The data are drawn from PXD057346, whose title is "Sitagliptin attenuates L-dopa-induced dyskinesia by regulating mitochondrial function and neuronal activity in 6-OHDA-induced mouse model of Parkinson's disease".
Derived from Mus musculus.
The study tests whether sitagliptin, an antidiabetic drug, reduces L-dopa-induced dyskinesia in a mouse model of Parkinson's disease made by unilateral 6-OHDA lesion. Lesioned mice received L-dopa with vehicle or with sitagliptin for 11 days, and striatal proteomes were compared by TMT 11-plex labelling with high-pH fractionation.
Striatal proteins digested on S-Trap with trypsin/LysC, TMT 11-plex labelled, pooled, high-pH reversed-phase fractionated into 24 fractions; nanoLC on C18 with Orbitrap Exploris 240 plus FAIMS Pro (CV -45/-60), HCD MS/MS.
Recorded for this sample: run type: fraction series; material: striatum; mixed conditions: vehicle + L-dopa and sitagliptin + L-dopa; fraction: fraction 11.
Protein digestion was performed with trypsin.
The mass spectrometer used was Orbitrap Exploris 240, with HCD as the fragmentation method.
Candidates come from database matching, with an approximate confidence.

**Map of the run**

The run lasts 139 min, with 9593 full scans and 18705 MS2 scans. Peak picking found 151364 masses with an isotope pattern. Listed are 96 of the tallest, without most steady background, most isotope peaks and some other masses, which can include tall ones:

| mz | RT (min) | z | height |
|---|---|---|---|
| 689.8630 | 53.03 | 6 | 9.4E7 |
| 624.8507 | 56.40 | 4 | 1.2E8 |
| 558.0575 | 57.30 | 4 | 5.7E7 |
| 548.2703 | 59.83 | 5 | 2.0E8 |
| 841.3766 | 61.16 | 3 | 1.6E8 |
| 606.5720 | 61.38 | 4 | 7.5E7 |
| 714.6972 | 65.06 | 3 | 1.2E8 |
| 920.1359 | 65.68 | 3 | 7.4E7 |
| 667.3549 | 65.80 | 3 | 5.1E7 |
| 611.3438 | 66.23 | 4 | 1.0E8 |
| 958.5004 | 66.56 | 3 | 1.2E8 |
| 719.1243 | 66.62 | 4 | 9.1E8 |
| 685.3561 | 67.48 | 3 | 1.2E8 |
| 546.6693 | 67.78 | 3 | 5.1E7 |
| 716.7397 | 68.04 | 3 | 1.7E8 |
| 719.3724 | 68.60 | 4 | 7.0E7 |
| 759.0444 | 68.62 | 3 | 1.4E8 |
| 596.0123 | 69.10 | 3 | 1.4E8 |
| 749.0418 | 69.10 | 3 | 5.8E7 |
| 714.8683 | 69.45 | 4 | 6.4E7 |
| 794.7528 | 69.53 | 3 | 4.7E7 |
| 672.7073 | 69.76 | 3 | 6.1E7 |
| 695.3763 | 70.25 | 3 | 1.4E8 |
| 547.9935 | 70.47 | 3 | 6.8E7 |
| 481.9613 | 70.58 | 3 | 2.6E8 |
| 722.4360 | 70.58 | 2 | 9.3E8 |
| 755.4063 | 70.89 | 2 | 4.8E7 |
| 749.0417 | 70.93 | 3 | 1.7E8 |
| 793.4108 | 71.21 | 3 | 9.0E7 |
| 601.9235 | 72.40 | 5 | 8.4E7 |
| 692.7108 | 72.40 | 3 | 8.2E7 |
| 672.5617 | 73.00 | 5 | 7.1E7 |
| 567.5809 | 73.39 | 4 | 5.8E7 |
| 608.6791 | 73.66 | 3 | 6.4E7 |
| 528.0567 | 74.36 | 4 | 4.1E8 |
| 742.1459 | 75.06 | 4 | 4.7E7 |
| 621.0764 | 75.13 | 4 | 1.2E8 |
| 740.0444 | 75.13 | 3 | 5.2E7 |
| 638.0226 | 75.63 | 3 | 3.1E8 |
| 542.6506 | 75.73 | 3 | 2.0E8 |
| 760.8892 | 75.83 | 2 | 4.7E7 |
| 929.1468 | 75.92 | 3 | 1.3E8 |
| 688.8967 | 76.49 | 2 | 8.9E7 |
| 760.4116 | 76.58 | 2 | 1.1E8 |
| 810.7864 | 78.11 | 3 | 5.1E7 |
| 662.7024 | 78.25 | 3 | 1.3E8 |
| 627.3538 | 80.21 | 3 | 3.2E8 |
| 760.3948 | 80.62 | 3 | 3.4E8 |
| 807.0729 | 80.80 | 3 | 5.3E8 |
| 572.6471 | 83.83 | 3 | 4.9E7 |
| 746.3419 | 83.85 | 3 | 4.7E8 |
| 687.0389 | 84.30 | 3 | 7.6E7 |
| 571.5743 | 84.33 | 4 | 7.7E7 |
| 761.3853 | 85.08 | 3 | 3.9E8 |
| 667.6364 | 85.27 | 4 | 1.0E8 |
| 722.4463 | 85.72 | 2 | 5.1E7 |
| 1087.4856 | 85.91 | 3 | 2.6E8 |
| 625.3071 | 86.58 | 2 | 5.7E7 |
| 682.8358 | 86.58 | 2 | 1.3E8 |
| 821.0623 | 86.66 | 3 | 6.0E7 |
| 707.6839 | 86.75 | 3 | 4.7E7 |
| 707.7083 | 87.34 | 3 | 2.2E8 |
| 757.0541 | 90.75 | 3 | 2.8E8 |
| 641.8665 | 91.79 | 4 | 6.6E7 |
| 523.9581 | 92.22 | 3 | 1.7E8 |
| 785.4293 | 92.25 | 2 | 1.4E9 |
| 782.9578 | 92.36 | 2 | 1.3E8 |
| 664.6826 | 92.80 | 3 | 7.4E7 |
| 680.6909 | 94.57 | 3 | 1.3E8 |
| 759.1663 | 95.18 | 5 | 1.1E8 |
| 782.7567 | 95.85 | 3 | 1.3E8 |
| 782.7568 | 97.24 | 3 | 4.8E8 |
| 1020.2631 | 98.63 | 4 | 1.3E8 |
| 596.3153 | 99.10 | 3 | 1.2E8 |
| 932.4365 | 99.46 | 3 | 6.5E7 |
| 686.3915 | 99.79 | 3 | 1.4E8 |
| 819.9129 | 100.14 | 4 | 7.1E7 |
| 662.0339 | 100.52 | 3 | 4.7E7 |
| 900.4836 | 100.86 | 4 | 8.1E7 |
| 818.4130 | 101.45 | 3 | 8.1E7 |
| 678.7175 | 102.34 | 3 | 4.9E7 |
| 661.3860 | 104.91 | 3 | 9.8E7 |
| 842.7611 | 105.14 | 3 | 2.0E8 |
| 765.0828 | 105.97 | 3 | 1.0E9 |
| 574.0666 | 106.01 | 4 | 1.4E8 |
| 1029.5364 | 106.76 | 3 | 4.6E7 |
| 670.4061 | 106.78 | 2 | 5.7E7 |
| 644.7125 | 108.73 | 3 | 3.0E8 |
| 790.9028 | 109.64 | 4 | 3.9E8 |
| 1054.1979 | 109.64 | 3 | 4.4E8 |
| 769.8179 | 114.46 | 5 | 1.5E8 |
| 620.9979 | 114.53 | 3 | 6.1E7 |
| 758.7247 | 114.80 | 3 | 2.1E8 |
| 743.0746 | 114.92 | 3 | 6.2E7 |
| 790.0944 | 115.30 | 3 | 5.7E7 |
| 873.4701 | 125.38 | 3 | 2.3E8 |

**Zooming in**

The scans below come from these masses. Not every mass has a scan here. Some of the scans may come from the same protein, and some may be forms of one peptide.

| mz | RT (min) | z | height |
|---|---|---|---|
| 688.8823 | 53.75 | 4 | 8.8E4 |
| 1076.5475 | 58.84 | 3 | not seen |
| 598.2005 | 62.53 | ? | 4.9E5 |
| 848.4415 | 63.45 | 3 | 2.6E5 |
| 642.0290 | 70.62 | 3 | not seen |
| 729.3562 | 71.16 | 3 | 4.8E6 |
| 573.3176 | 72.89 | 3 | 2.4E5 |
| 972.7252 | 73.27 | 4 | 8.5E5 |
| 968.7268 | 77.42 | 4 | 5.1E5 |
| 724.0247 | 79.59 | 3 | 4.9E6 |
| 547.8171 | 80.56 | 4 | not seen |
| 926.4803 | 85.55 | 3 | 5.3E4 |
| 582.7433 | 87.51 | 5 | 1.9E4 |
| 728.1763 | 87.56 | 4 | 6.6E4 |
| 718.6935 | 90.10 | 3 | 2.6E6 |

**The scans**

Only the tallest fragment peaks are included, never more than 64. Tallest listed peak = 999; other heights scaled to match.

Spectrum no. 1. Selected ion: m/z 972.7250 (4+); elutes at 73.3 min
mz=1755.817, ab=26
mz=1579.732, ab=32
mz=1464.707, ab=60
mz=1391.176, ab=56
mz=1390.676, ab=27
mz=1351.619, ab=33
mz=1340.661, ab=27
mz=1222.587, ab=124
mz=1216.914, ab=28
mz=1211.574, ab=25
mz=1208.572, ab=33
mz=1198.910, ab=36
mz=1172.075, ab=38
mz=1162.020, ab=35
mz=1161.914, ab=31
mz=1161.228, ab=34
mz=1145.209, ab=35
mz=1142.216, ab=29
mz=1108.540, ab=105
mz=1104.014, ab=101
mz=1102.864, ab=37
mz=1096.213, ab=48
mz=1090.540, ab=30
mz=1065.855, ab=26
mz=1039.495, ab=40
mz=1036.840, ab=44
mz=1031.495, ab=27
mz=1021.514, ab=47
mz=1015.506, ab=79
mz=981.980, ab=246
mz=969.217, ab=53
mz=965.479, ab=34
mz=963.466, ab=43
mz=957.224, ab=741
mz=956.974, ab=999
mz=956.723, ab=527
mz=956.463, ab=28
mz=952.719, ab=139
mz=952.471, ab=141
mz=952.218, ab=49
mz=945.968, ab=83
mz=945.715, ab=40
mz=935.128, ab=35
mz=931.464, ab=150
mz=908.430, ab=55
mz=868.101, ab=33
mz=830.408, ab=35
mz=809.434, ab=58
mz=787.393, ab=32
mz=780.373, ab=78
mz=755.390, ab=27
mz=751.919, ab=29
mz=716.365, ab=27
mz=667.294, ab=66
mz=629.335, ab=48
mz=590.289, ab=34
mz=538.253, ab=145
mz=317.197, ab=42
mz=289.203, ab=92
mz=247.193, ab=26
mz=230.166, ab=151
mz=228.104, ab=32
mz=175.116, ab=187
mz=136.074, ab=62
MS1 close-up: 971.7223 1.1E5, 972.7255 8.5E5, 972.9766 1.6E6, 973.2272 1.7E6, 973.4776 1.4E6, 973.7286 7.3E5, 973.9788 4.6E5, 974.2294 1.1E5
Sequence: [+229.1629]-SM[+15.9949]TQSNTLTK[+229.1629]DEDVQRDLENSLQIEAYER [0.99]
Protein: Serine/threonine-protein kinase MRCK beta (Cdc42bpb, Q7TT50)
Annotation:
p-CH4SO++++ M+1	956.974
p-CH4SO++++ M+2	957.224
p-CH4SO++++	956.723
y16++	981.980
y1	175.116
intact tag	230.166
y4	538.253
y10	1222.587
b8	1108.540
y18++	1104.014
a1	289.203
y5	667.294
immonium Y	136.074
y12	1464.707
b20++ M+1	1391.176
y7	908.430
b4-CH4SO	629.335
y8	1021.514
b23+++	1036.840
b13++	963.466
b1	317.197
y17++	1039.495
b6-CH4SO	830.408
y11	1351.619
y13	1579.732
y27+++	1142.216
b21+++	956.463
b20++	1390.676
b5-CH4SO	716.365
y25+++	1065.855

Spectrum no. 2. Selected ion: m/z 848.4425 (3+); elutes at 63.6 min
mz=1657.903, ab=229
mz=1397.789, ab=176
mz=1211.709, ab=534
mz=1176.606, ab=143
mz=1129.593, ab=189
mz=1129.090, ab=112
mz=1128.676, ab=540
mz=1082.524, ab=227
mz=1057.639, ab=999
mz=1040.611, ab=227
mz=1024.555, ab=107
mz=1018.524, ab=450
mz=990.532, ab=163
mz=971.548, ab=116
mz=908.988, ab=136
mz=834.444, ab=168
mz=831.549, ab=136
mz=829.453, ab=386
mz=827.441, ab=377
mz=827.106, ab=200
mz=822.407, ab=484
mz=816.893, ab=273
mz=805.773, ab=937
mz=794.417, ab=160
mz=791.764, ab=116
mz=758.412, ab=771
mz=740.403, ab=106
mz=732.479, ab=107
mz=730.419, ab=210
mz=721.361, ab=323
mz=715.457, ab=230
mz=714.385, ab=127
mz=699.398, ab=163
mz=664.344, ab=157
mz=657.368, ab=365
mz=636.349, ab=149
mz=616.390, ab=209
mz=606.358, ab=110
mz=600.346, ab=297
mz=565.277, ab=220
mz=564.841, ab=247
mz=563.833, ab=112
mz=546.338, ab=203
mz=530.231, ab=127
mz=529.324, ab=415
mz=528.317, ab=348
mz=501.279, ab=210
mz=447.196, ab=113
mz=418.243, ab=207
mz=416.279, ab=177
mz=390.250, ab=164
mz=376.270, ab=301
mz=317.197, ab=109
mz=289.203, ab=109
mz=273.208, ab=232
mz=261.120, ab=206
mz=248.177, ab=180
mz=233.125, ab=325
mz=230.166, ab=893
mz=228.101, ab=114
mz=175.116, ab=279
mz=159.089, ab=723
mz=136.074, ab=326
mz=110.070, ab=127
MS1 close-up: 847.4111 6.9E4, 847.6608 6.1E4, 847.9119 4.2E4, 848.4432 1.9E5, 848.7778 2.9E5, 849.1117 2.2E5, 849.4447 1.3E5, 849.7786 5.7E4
Sequence: [+229.1629]-STM[+15.9949]VGTPYWM[+15.9949]APEVVTRK[+229.1629] [0.99]
Protein: Serine/threonine-protein kinase PAK 1 (Pak1, O88643) (or a close relative)
Annotation:
y7	1057.639
intact tag	230.166
b6-CH4SO	758.412
immonium W	159.089
y8	1128.676
y9-CH4SO	1211.709
b6	822.407
b8-CH4SO	1018.524
y7++	529.324
p-CH4SO+++ M+1	827.441
b5-CH4SO	657.368
immonium Y	136.074
b5	721.361
y1	376.270
b4-CH4SO	600.346
y8++	564.841
y4-NH3	715.457
y12-CH4SO	1657.903
b8	1082.524
y7-NH3	1040.611
b3	565.277
b3-CH4SO	501.279
y3-NH3	616.390
b2	418.243
p-CH4SO+++	827.106
y5++	416.279
y10-CH4SO	1397.789
a2	390.250
a6	794.417
b4	664.344
a4	636.349
y5	831.549
internal PYW	447.196
a1	289.203
b1	317.197
y4	732.479

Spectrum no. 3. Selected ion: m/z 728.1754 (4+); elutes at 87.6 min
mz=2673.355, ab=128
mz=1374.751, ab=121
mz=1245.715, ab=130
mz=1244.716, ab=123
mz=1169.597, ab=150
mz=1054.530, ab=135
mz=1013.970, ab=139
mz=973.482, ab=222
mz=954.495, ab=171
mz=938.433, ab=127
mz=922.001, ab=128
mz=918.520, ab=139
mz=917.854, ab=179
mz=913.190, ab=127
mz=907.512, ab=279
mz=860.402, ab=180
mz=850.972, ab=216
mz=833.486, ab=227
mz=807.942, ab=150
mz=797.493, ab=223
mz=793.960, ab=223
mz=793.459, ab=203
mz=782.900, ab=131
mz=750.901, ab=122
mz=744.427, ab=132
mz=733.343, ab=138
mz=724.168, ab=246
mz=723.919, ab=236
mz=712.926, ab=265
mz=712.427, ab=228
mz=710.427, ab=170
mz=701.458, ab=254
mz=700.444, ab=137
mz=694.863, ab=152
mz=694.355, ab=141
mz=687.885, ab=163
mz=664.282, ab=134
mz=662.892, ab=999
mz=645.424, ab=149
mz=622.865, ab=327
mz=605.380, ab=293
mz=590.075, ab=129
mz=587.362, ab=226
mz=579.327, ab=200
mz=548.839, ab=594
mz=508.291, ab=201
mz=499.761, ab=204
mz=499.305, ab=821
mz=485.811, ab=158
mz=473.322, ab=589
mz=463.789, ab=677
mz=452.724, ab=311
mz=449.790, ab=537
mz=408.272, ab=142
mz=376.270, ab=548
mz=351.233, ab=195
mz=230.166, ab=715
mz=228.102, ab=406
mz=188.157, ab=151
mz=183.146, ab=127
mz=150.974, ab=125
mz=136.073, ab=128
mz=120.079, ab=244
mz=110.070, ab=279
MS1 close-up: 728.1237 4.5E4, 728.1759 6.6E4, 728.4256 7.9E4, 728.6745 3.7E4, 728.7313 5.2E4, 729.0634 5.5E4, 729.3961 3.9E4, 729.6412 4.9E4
Sequence: [+229.1629]-K[+229.1629]NPQAVLDVLEFYNSK[+229.1629]K[+229.1629] [0.99]
Protein: Serine/threonine-protein kinase PAK 1 (Pak1, O88643)
Annotation:
b8++	662.892
b5++	499.305
intact tag	230.166
b4++	463.789
b6++	548.839
y1	376.270
y6++	622.865
b7++	605.380
y11++	907.512
b9++ M+1	712.926
b2	701.458
p-NH3++++ M+1	724.168
immonium F	120.079
p-NH3++++	723.919
b9++	712.427
b11++	833.486
y9++ M+1	793.960
y10++	850.972
y9++	793.459
b2++	351.233
y6 M+1	1245.715
immonium Y	136.073
y6	1244.716

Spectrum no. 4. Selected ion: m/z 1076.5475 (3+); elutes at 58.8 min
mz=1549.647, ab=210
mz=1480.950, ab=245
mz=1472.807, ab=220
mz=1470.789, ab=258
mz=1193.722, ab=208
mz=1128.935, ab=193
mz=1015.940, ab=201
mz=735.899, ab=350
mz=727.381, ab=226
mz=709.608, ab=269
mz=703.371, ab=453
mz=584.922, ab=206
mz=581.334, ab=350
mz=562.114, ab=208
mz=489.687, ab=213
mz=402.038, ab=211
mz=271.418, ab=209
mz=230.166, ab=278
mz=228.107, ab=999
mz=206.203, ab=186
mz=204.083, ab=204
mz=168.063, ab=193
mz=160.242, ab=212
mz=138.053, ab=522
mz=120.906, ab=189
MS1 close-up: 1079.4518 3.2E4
Sequence: [+229.1629]-DVATSPISPTENNTTPPDALTRNTEK[+229.1629] [0.40]
Protein: Serine/threonine-protein kinase PAK 1 (Pak1, O88643), if the peptide is right
Annotation:
b5	703.371
y8++	581.334
y11++	735.899
y11	1470.789

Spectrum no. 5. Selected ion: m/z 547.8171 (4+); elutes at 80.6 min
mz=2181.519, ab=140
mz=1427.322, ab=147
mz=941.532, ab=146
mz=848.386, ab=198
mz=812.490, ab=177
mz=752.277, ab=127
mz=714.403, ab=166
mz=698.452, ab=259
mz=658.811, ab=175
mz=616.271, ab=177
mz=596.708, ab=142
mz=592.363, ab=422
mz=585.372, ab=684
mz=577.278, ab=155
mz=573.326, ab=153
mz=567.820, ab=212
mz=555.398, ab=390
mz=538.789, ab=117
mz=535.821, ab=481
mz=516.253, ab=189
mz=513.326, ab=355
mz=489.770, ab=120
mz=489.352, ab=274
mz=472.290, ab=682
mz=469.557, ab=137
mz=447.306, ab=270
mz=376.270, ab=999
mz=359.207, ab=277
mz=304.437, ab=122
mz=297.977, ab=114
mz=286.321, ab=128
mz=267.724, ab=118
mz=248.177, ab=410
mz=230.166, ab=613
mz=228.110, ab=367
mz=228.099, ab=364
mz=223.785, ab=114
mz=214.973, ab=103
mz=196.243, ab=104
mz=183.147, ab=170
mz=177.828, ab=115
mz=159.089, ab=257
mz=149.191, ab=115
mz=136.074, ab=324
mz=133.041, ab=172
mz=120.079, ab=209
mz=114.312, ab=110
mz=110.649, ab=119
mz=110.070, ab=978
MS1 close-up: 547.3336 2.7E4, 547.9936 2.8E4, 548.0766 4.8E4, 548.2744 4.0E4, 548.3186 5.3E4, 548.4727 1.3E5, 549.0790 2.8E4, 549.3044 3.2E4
Sequence: [+229.1629]-ELIINEILVM[+15.9949]RENK[+229.1629] [0.99]
Protein: Serine/threonine-protein kinase PAK 1 (Pak1, O88643) (or a close relative)
Annotation:
y1	376.270
b3	585.372
b2	472.290
intact tag	230.166
y7-CH4SO++	535.821
b1	359.207
b4	698.452
y7++	567.820
b5	812.490
b6	941.532

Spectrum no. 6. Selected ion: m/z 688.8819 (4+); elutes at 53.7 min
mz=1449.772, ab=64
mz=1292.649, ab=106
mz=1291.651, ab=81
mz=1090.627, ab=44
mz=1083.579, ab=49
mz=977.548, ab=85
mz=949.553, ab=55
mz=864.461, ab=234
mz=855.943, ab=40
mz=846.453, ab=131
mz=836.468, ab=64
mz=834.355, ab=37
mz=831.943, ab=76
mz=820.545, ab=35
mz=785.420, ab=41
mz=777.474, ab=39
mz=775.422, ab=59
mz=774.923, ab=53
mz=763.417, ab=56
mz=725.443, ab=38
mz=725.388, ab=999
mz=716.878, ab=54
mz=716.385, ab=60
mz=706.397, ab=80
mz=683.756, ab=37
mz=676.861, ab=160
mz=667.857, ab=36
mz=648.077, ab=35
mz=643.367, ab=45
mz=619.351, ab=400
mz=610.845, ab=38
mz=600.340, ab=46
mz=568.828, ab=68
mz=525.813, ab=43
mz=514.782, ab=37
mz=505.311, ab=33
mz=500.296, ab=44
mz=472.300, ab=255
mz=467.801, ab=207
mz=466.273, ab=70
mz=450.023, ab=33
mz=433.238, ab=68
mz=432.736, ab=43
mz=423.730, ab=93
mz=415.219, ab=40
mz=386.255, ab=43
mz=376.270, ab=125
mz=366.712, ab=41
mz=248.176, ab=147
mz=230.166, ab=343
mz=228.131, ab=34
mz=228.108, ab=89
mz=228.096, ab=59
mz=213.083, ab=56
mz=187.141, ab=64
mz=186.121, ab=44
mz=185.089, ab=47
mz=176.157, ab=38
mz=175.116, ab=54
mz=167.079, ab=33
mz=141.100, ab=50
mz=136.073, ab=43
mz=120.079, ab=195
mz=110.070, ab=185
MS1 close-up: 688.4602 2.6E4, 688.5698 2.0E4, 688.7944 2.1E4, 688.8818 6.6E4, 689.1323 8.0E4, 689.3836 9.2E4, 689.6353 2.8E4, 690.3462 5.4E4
Sequence: NK[+229.1629]FSGTILNVPDTSDNSK[+229.1629]K[+229.1629] [0.99]
Protein: Serine/threonine-protein kinase MRCK beta (Cdc42bpb, Q7TT50)
Annotation:
y9++	725.388
y7++	619.351
intact tag	230.166
b2	472.300
b6	864.461
y4++	467.801
immonium F	120.079
y8++	676.861
b6-H2O	846.453
y1	376.270
b6-H2O++	423.730
b7	977.548
b4	706.397
y11++	831.943
y6++	568.828
y9	1449.772
a6	836.468
y9-H2O++	716.385
y10++ M+1	775.422
b5	763.417
internal PD	213.083
a7	949.553
y9-NH3++	716.878
y10++	774.923
internal PD-CO	185.089
b10-H2O++	643.367
b8	1090.627
b6++	432.736
y8-H2O++	667.857
y3	820.545
internal LN	228.131

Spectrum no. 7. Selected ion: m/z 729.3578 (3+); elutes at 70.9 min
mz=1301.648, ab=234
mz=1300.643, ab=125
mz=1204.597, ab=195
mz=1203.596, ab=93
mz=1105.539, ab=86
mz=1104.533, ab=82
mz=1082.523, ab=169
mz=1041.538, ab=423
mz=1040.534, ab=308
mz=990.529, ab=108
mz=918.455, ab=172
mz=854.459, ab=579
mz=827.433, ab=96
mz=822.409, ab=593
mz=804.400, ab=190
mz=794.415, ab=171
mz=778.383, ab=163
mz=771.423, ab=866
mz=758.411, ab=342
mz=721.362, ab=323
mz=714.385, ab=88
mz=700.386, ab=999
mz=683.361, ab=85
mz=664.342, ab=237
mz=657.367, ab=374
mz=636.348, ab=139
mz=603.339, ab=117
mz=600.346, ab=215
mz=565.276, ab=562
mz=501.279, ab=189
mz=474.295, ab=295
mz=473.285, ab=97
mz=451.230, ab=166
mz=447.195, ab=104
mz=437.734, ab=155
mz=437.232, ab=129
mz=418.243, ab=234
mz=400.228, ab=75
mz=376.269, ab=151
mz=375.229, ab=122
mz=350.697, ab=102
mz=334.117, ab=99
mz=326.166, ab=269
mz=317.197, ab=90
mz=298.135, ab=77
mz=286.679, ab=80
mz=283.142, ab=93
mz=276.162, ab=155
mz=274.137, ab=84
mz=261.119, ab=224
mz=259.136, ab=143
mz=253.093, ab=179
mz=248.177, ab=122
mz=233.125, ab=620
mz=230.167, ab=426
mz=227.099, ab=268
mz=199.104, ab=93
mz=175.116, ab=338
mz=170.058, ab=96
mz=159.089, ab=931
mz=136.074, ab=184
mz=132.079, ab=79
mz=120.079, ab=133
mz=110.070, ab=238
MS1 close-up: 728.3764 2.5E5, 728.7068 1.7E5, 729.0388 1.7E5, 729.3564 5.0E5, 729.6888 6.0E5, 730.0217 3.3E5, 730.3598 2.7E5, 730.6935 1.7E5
Relative to scan 2, this peptide measures about 357.25 Da lighter. The peaks in common include that scan's b1, b2, b3, b4, b5, b6 and b8. Shifted by that mass, divided by the ion's charge: that scan's y4 to 375.229 (y3 here), y5 to 474.295 (y4 here), y7 to 700.386 (y6 here), y7++ to 350.697 (y6++ here), y8 to 771.423 (y7 here).
Sequence: [+229.1629]-STM[+15.9949]VGTPYWM[+15.9949]APEVVTR [0.99]
Protein: Serine/threonine-protein kinase PAK 1 (Pak1, O88643) (or a close relative)
Annotation:
y6	700.386
immonium W	159.089
y7	771.423
internal PY-CO	233.125
b6	822.409
y8-CH4SO	854.459
b3	565.276
intact tag	230.167
b5-CH4SO	657.367
b6-CH4SO	758.411
y1	175.116
b5	721.362
y9-CH4SO	1040.534
y4	474.295
internal PEV	326.166
internal PE	227.099
b4	664.342
b2	418.243
internal PY	261.119
b4-CH4SO	600.346
b9-CH4SO	1204.597
b6-H2O	804.400
b3-CH4SO	501.279
immonium Y	136.074
y8	918.455
a6	794.415
b8	1082.523
y2	276.162
y2-NH3	259.136
a4	636.348
y11-CH4SO	1300.643
y3	375.229
y5	603.339
internal PYW	447.195
y6++	350.697
internal WM[+15.9949]	334.117
y10-CH4SO	1203.596
internal TP	199.104
b1	317.197
y9 M+1	1105.539
y6-NH3	683.361
y9	1104.533
internal APE	298.135

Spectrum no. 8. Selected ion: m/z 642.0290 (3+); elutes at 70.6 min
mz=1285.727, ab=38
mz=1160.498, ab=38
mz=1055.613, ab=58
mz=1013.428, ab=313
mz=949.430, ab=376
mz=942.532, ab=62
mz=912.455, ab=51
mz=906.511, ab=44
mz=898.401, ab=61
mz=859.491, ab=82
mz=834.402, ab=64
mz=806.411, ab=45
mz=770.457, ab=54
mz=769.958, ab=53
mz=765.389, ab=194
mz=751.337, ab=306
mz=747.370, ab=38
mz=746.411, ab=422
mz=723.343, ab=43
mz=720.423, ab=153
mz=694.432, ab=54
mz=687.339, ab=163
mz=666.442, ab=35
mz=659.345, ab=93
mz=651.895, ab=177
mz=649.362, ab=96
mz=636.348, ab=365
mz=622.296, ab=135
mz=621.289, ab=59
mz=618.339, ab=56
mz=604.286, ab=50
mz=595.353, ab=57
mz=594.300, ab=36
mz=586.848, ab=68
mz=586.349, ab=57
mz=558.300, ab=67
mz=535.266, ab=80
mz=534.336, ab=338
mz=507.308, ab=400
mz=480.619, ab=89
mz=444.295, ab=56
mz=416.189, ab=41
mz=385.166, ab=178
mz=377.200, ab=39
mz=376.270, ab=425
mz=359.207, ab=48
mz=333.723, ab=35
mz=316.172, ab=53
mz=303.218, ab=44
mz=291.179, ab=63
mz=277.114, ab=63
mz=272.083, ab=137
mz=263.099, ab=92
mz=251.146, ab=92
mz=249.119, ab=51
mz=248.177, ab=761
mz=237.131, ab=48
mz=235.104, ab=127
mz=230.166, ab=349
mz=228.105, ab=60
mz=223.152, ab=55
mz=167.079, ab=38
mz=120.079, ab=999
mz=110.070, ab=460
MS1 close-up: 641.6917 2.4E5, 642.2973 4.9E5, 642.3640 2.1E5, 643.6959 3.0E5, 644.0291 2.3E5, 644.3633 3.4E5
Sequence: no reliable match

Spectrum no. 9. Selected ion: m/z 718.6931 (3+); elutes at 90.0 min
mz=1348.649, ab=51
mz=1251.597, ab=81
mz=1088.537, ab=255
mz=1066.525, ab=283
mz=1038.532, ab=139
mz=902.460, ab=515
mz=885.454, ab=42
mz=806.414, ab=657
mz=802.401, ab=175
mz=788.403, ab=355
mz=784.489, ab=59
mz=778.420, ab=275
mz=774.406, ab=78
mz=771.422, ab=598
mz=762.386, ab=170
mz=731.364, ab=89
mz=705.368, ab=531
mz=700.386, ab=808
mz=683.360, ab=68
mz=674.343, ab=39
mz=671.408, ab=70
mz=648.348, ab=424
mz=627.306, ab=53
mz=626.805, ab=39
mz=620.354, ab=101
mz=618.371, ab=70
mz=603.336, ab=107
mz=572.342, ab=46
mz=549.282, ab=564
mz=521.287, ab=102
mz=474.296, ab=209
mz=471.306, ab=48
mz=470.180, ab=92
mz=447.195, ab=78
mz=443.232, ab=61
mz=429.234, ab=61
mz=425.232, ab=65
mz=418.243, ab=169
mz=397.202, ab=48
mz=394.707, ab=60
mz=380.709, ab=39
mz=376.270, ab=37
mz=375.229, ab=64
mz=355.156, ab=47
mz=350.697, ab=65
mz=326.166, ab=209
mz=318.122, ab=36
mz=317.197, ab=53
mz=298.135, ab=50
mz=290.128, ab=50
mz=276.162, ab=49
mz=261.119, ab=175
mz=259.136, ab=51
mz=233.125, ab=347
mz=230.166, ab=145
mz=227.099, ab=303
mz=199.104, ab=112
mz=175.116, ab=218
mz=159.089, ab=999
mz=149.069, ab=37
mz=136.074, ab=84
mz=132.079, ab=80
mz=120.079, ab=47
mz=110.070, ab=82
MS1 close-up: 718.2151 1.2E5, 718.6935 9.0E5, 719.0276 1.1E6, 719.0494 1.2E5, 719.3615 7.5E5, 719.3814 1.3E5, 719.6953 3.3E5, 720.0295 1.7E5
Against scan 7, this peptide measures about 31.99 Da lighter. Shared peaks include scan 7's y1, y2, y3, y4, y5, y6, y6++ and y7.
Sequence: [+229.1629]-STMVGTPYWMAPEVVTR [0.99]
Protein: Serine/threonine-protein kinase PAK 1 (Pak1, O88643) (or a close relative)
Annotation:
immonium W	159.089
y6	700.386
b6	806.414
y7	771.422
b3	549.282
b5	705.368
y8	902.460
b4	648.348
b6-H2O	788.403
internal PY-CO	233.125
internal PE	227.099
b8	1066.525
a6	778.420
y9	1088.537
y1	175.116
internal PEV	326.166
y4	474.296
internal PY	261.119
b2	418.243
intact tag	230.166
a8	1038.532
internal TP	199.104
y5	603.336
a3	521.287
a4	620.354
immonium Y	136.074
y10	1251.597
internal PYW	447.195
y6-NH3	683.360
y6++	350.697
internal PEVV	425.232
y3	375.229
b1	317.197
y2-NH3	259.136
y11	1348.649
internal APE	298.135
internal WM-CO	290.128
y2	276.162
internal APEV	397.202
b7-H2O	885.454
internal WM	318.122

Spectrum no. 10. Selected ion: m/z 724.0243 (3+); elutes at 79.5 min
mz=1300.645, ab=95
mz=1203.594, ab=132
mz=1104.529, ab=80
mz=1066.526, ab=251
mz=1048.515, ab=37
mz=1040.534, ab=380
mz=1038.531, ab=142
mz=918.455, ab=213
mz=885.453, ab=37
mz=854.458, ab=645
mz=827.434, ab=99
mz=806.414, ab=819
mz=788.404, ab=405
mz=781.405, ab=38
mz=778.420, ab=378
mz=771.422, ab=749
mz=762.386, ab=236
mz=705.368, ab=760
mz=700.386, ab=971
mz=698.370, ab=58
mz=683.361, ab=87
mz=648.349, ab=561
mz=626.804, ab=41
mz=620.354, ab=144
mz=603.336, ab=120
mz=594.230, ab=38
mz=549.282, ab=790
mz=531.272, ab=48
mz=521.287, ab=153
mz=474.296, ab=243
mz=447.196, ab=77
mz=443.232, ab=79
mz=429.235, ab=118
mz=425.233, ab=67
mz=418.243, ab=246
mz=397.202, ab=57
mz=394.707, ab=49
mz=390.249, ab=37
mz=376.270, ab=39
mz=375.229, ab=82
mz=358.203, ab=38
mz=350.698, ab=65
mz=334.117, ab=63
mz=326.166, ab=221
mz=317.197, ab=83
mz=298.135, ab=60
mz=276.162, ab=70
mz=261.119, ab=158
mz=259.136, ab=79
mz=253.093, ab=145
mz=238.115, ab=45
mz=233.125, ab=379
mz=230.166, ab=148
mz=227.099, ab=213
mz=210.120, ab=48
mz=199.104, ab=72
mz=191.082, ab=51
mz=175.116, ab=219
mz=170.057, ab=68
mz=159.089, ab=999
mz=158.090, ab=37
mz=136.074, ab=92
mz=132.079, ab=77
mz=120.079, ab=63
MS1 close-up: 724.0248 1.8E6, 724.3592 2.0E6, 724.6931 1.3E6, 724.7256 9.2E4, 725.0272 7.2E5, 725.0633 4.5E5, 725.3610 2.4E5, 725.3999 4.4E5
Against scan 7, this peptide measures about 16.00 Da lighter. The peaks in common include scan 7's y3, y4, y5, y6, y6++, y7, y8 and y9. Moved by the same mass: scan 7's b3 to 549.282, b4 to 648.349, b5 to 705.368, b6 to 806.414, b8 to 1066.526.
Sequence: [+229.1629]-STMVGTPYWM[+15.9949]APEVVTR [0.99]
Protein: Serine/threonine-protein kinase PAK 1 (Pak1, O88643) (or a close relative)
Annotation:
immonium W	159.089
y6	700.386
b6	806.414
b3	549.282
b5	705.368
y7	771.422
y8-CH4SO	854.458
b4	648.349
b6-H2O	788.404
y9-CH4SO	1040.534
internal PY-CO	233.125
a6	778.420
b8	1066.526
b2	418.243
y4	474.296
internal PEV	326.166
y1	175.116
internal PE	227.099
y8	918.455
internal PY	261.119
a3	521.287
intact tag	230.166
a4	620.354
a8	1038.531
y10-CH4SO	1203.594
y5	603.336
y11-CH4SO	1300.645
immonium Y	136.074
y6-NH3	683.361
b1	317.197
y3	375.229
y9	1104.529
y2-NH3	259.136
internal PYW	447.196
internal TP	199.104
y2	276.162
internal PEVV	425.233
y6++	350.698
internal WM[+15.9949]	334.117
internal APE	298.135
internal APEV	397.202
b3-H2O	531.272
internal PYWM[+15.9949]	594.230
y3-NH3	358.203
b8-H2O	1048.515
y1-NH3	158.090
a2	390.249
b7-H2O	885.453

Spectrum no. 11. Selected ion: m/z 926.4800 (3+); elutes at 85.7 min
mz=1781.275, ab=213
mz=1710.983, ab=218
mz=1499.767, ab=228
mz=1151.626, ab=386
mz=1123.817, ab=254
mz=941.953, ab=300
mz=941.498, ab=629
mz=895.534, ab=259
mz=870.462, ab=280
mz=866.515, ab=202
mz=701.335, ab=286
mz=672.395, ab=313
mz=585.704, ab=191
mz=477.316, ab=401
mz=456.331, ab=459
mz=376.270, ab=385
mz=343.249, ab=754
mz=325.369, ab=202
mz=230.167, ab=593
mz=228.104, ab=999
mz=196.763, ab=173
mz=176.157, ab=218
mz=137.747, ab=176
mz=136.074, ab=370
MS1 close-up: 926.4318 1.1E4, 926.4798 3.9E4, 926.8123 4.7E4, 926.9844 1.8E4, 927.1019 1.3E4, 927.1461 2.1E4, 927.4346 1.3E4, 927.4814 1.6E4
Sequence: [+229.1629]-LLPLNDC[+57.0215]RYALYDATYETK[+229.1629] [0.90]
Protein: Cofilin-2 (Cfl2, P45591)
Annotation:
b1	343.249
y6	941.498
intact tag	230.167
b2	456.331
y2	477.316
y1	376.270
immonium Y	136.074
y13++	941.953
y5	870.462
b6	895.534

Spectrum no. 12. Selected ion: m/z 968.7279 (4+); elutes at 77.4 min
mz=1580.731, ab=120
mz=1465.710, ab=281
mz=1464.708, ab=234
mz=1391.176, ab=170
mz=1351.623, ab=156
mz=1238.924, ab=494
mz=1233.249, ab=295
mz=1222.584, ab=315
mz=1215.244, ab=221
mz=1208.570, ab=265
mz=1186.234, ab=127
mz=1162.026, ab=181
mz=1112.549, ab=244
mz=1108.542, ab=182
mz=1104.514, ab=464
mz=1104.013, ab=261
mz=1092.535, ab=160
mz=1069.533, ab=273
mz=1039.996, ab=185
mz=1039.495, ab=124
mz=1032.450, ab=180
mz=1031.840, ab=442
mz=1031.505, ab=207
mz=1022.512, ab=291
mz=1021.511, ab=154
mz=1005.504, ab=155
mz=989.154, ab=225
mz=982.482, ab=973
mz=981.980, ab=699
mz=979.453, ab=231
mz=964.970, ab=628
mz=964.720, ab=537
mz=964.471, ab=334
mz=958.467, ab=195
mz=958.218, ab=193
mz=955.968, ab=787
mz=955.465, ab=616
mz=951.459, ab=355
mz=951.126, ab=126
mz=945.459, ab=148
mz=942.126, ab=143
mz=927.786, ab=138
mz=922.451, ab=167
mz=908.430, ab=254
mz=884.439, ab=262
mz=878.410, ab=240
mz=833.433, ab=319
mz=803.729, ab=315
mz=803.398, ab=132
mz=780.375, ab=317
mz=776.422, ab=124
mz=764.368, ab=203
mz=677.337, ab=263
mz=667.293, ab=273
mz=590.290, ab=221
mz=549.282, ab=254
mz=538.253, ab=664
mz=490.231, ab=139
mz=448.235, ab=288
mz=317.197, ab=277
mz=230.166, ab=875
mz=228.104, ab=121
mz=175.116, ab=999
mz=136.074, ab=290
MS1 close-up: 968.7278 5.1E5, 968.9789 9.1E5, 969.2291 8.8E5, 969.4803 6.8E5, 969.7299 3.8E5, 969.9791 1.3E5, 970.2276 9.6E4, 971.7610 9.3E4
Against scan 1, this peptide measures about 15.99 Da lighter. Shared peaks include that scan's y7, y8, y10, y11, y12, y16++, y17++ and y18++. Moved by the same mass, divided by the ion's charge: that scan's b8 to 1092.535, b13++ to 955.465, b21+++ to 951.126, b23+++ to 1031.505.
Sequence: [+229.1629]-SMTQSNTLTK[+229.1629]DEDVQRDLENSLQIEAYER [0.99]
Protein: Serine/threonine-protein kinase MRCK beta (Cdc42bpb, Q7TT50)
Annotation:
y1	175.116
y16++ M+1	982.482
intact tag	230.166
b13++ M+1	955.968
y16++	981.980
y4	538.253
p-NH3++++ M+2	964.970
b13++	955.465
p-NH3++++ M+1	964.720
y18++ M+1	1104.514
b23+++ M+1	1031.840
a7	951.459
p-NH3++++	964.471
b11++	833.433
y6	780.375
b17+++ M+1	803.729
y10	1222.584
b28+++	1233.249
immonium Y	136.074
b2	448.235
y12 M+1	1465.710
b1	317.197
y5	667.293
b4	677.337
y18++	1104.013
y7	908.430
b3	549.282
b6	878.410
y12	1464.708
b7	979.453
b23+++	1031.505
b5	764.368
y17++ M+1	1039.996
y9	1108.542
b8	1092.535
y11	1351.623
y8	1021.511
b17+++	803.398
b21+++	951.126
y17++	1039.495

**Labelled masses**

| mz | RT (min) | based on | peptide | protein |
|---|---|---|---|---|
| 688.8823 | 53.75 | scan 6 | NK[+229.1629]FSGTILNVPDTSDNSK[+229.1629]K[+229.1629] | Cdc42bpb |
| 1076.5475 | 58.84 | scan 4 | [+229.1629]-DVATSPISPTENNTTPPDALTRNTEK[+229.1629] (only a guess) | Pak1, if the peptide is right |
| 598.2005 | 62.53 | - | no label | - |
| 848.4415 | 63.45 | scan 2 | [+229.1629]-STM[+15.9949]VGTPYWM[+15.9949]APEVVTRK[+229.1629] | Pak1 (or a close relative) |
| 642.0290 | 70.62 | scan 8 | no label | - |
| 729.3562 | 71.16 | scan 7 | [+229.1629]-STM[+15.9949]VGTPYWM[+15.9949]APEVVTR | Pak1 (or a close relative) |
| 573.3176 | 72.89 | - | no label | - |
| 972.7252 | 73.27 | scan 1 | [+229.1629]-SM[+15.9949]TQSNTLTK[+229.1629]DEDVQRDLENSLQIEAYER | Cdc42bpb |
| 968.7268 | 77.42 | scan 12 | [+229.1629]-SMTQSNTLTK[+229.1629]DEDVQRDLENSLQIEAYER | Cdc42bpb |
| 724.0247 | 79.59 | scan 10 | [+229.1629]-STMVGTPYWM[+15.9949]APEVVTR | Pak1 (or a close relative) |
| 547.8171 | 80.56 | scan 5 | [+229.1629]-ELIINEILVM[+15.9949]RENK[+229.1629] | Pak1 (or a close relative) |
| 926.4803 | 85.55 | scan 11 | [+229.1629]-LLPLNDC[+57.0215]RYALYDATYETK[+229.1629] | Cfl2 |
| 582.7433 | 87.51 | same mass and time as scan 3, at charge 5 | [+229.1629]-K[+229.1629]NPQAVLDVLEFYNSK[+229.1629]K[+229.1629] | Pak1 |
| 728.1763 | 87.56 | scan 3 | [+229.1629]-K[+229.1629]NPQAVLDVLEFYNSK[+229.1629]K[+229.1629] | Pak1 |
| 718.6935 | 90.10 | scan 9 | [+229.1629]-STMVGTPYWMAPEVVTR | Pak1 (or a close relative) |

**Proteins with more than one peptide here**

- Scans 1, 6 and 12: 2 peptides of Serine/threonine-protein kinase MRCK beta (Cdc42bpb, Q7TT50). These scans cover residues 417-445 and 1529-1547 of its 1713 residues.
- Scans 2, 3, 5, 7, 9 and 10: 4 peptides of Serine/threonine-protein kinase PAK 1 (Pak1, O88643). These scans cover residues 119-135, 310-323 and 422-439 of its 545 residues. 3 of the peptides could also come from a close relative. Scan 4 may belong here too.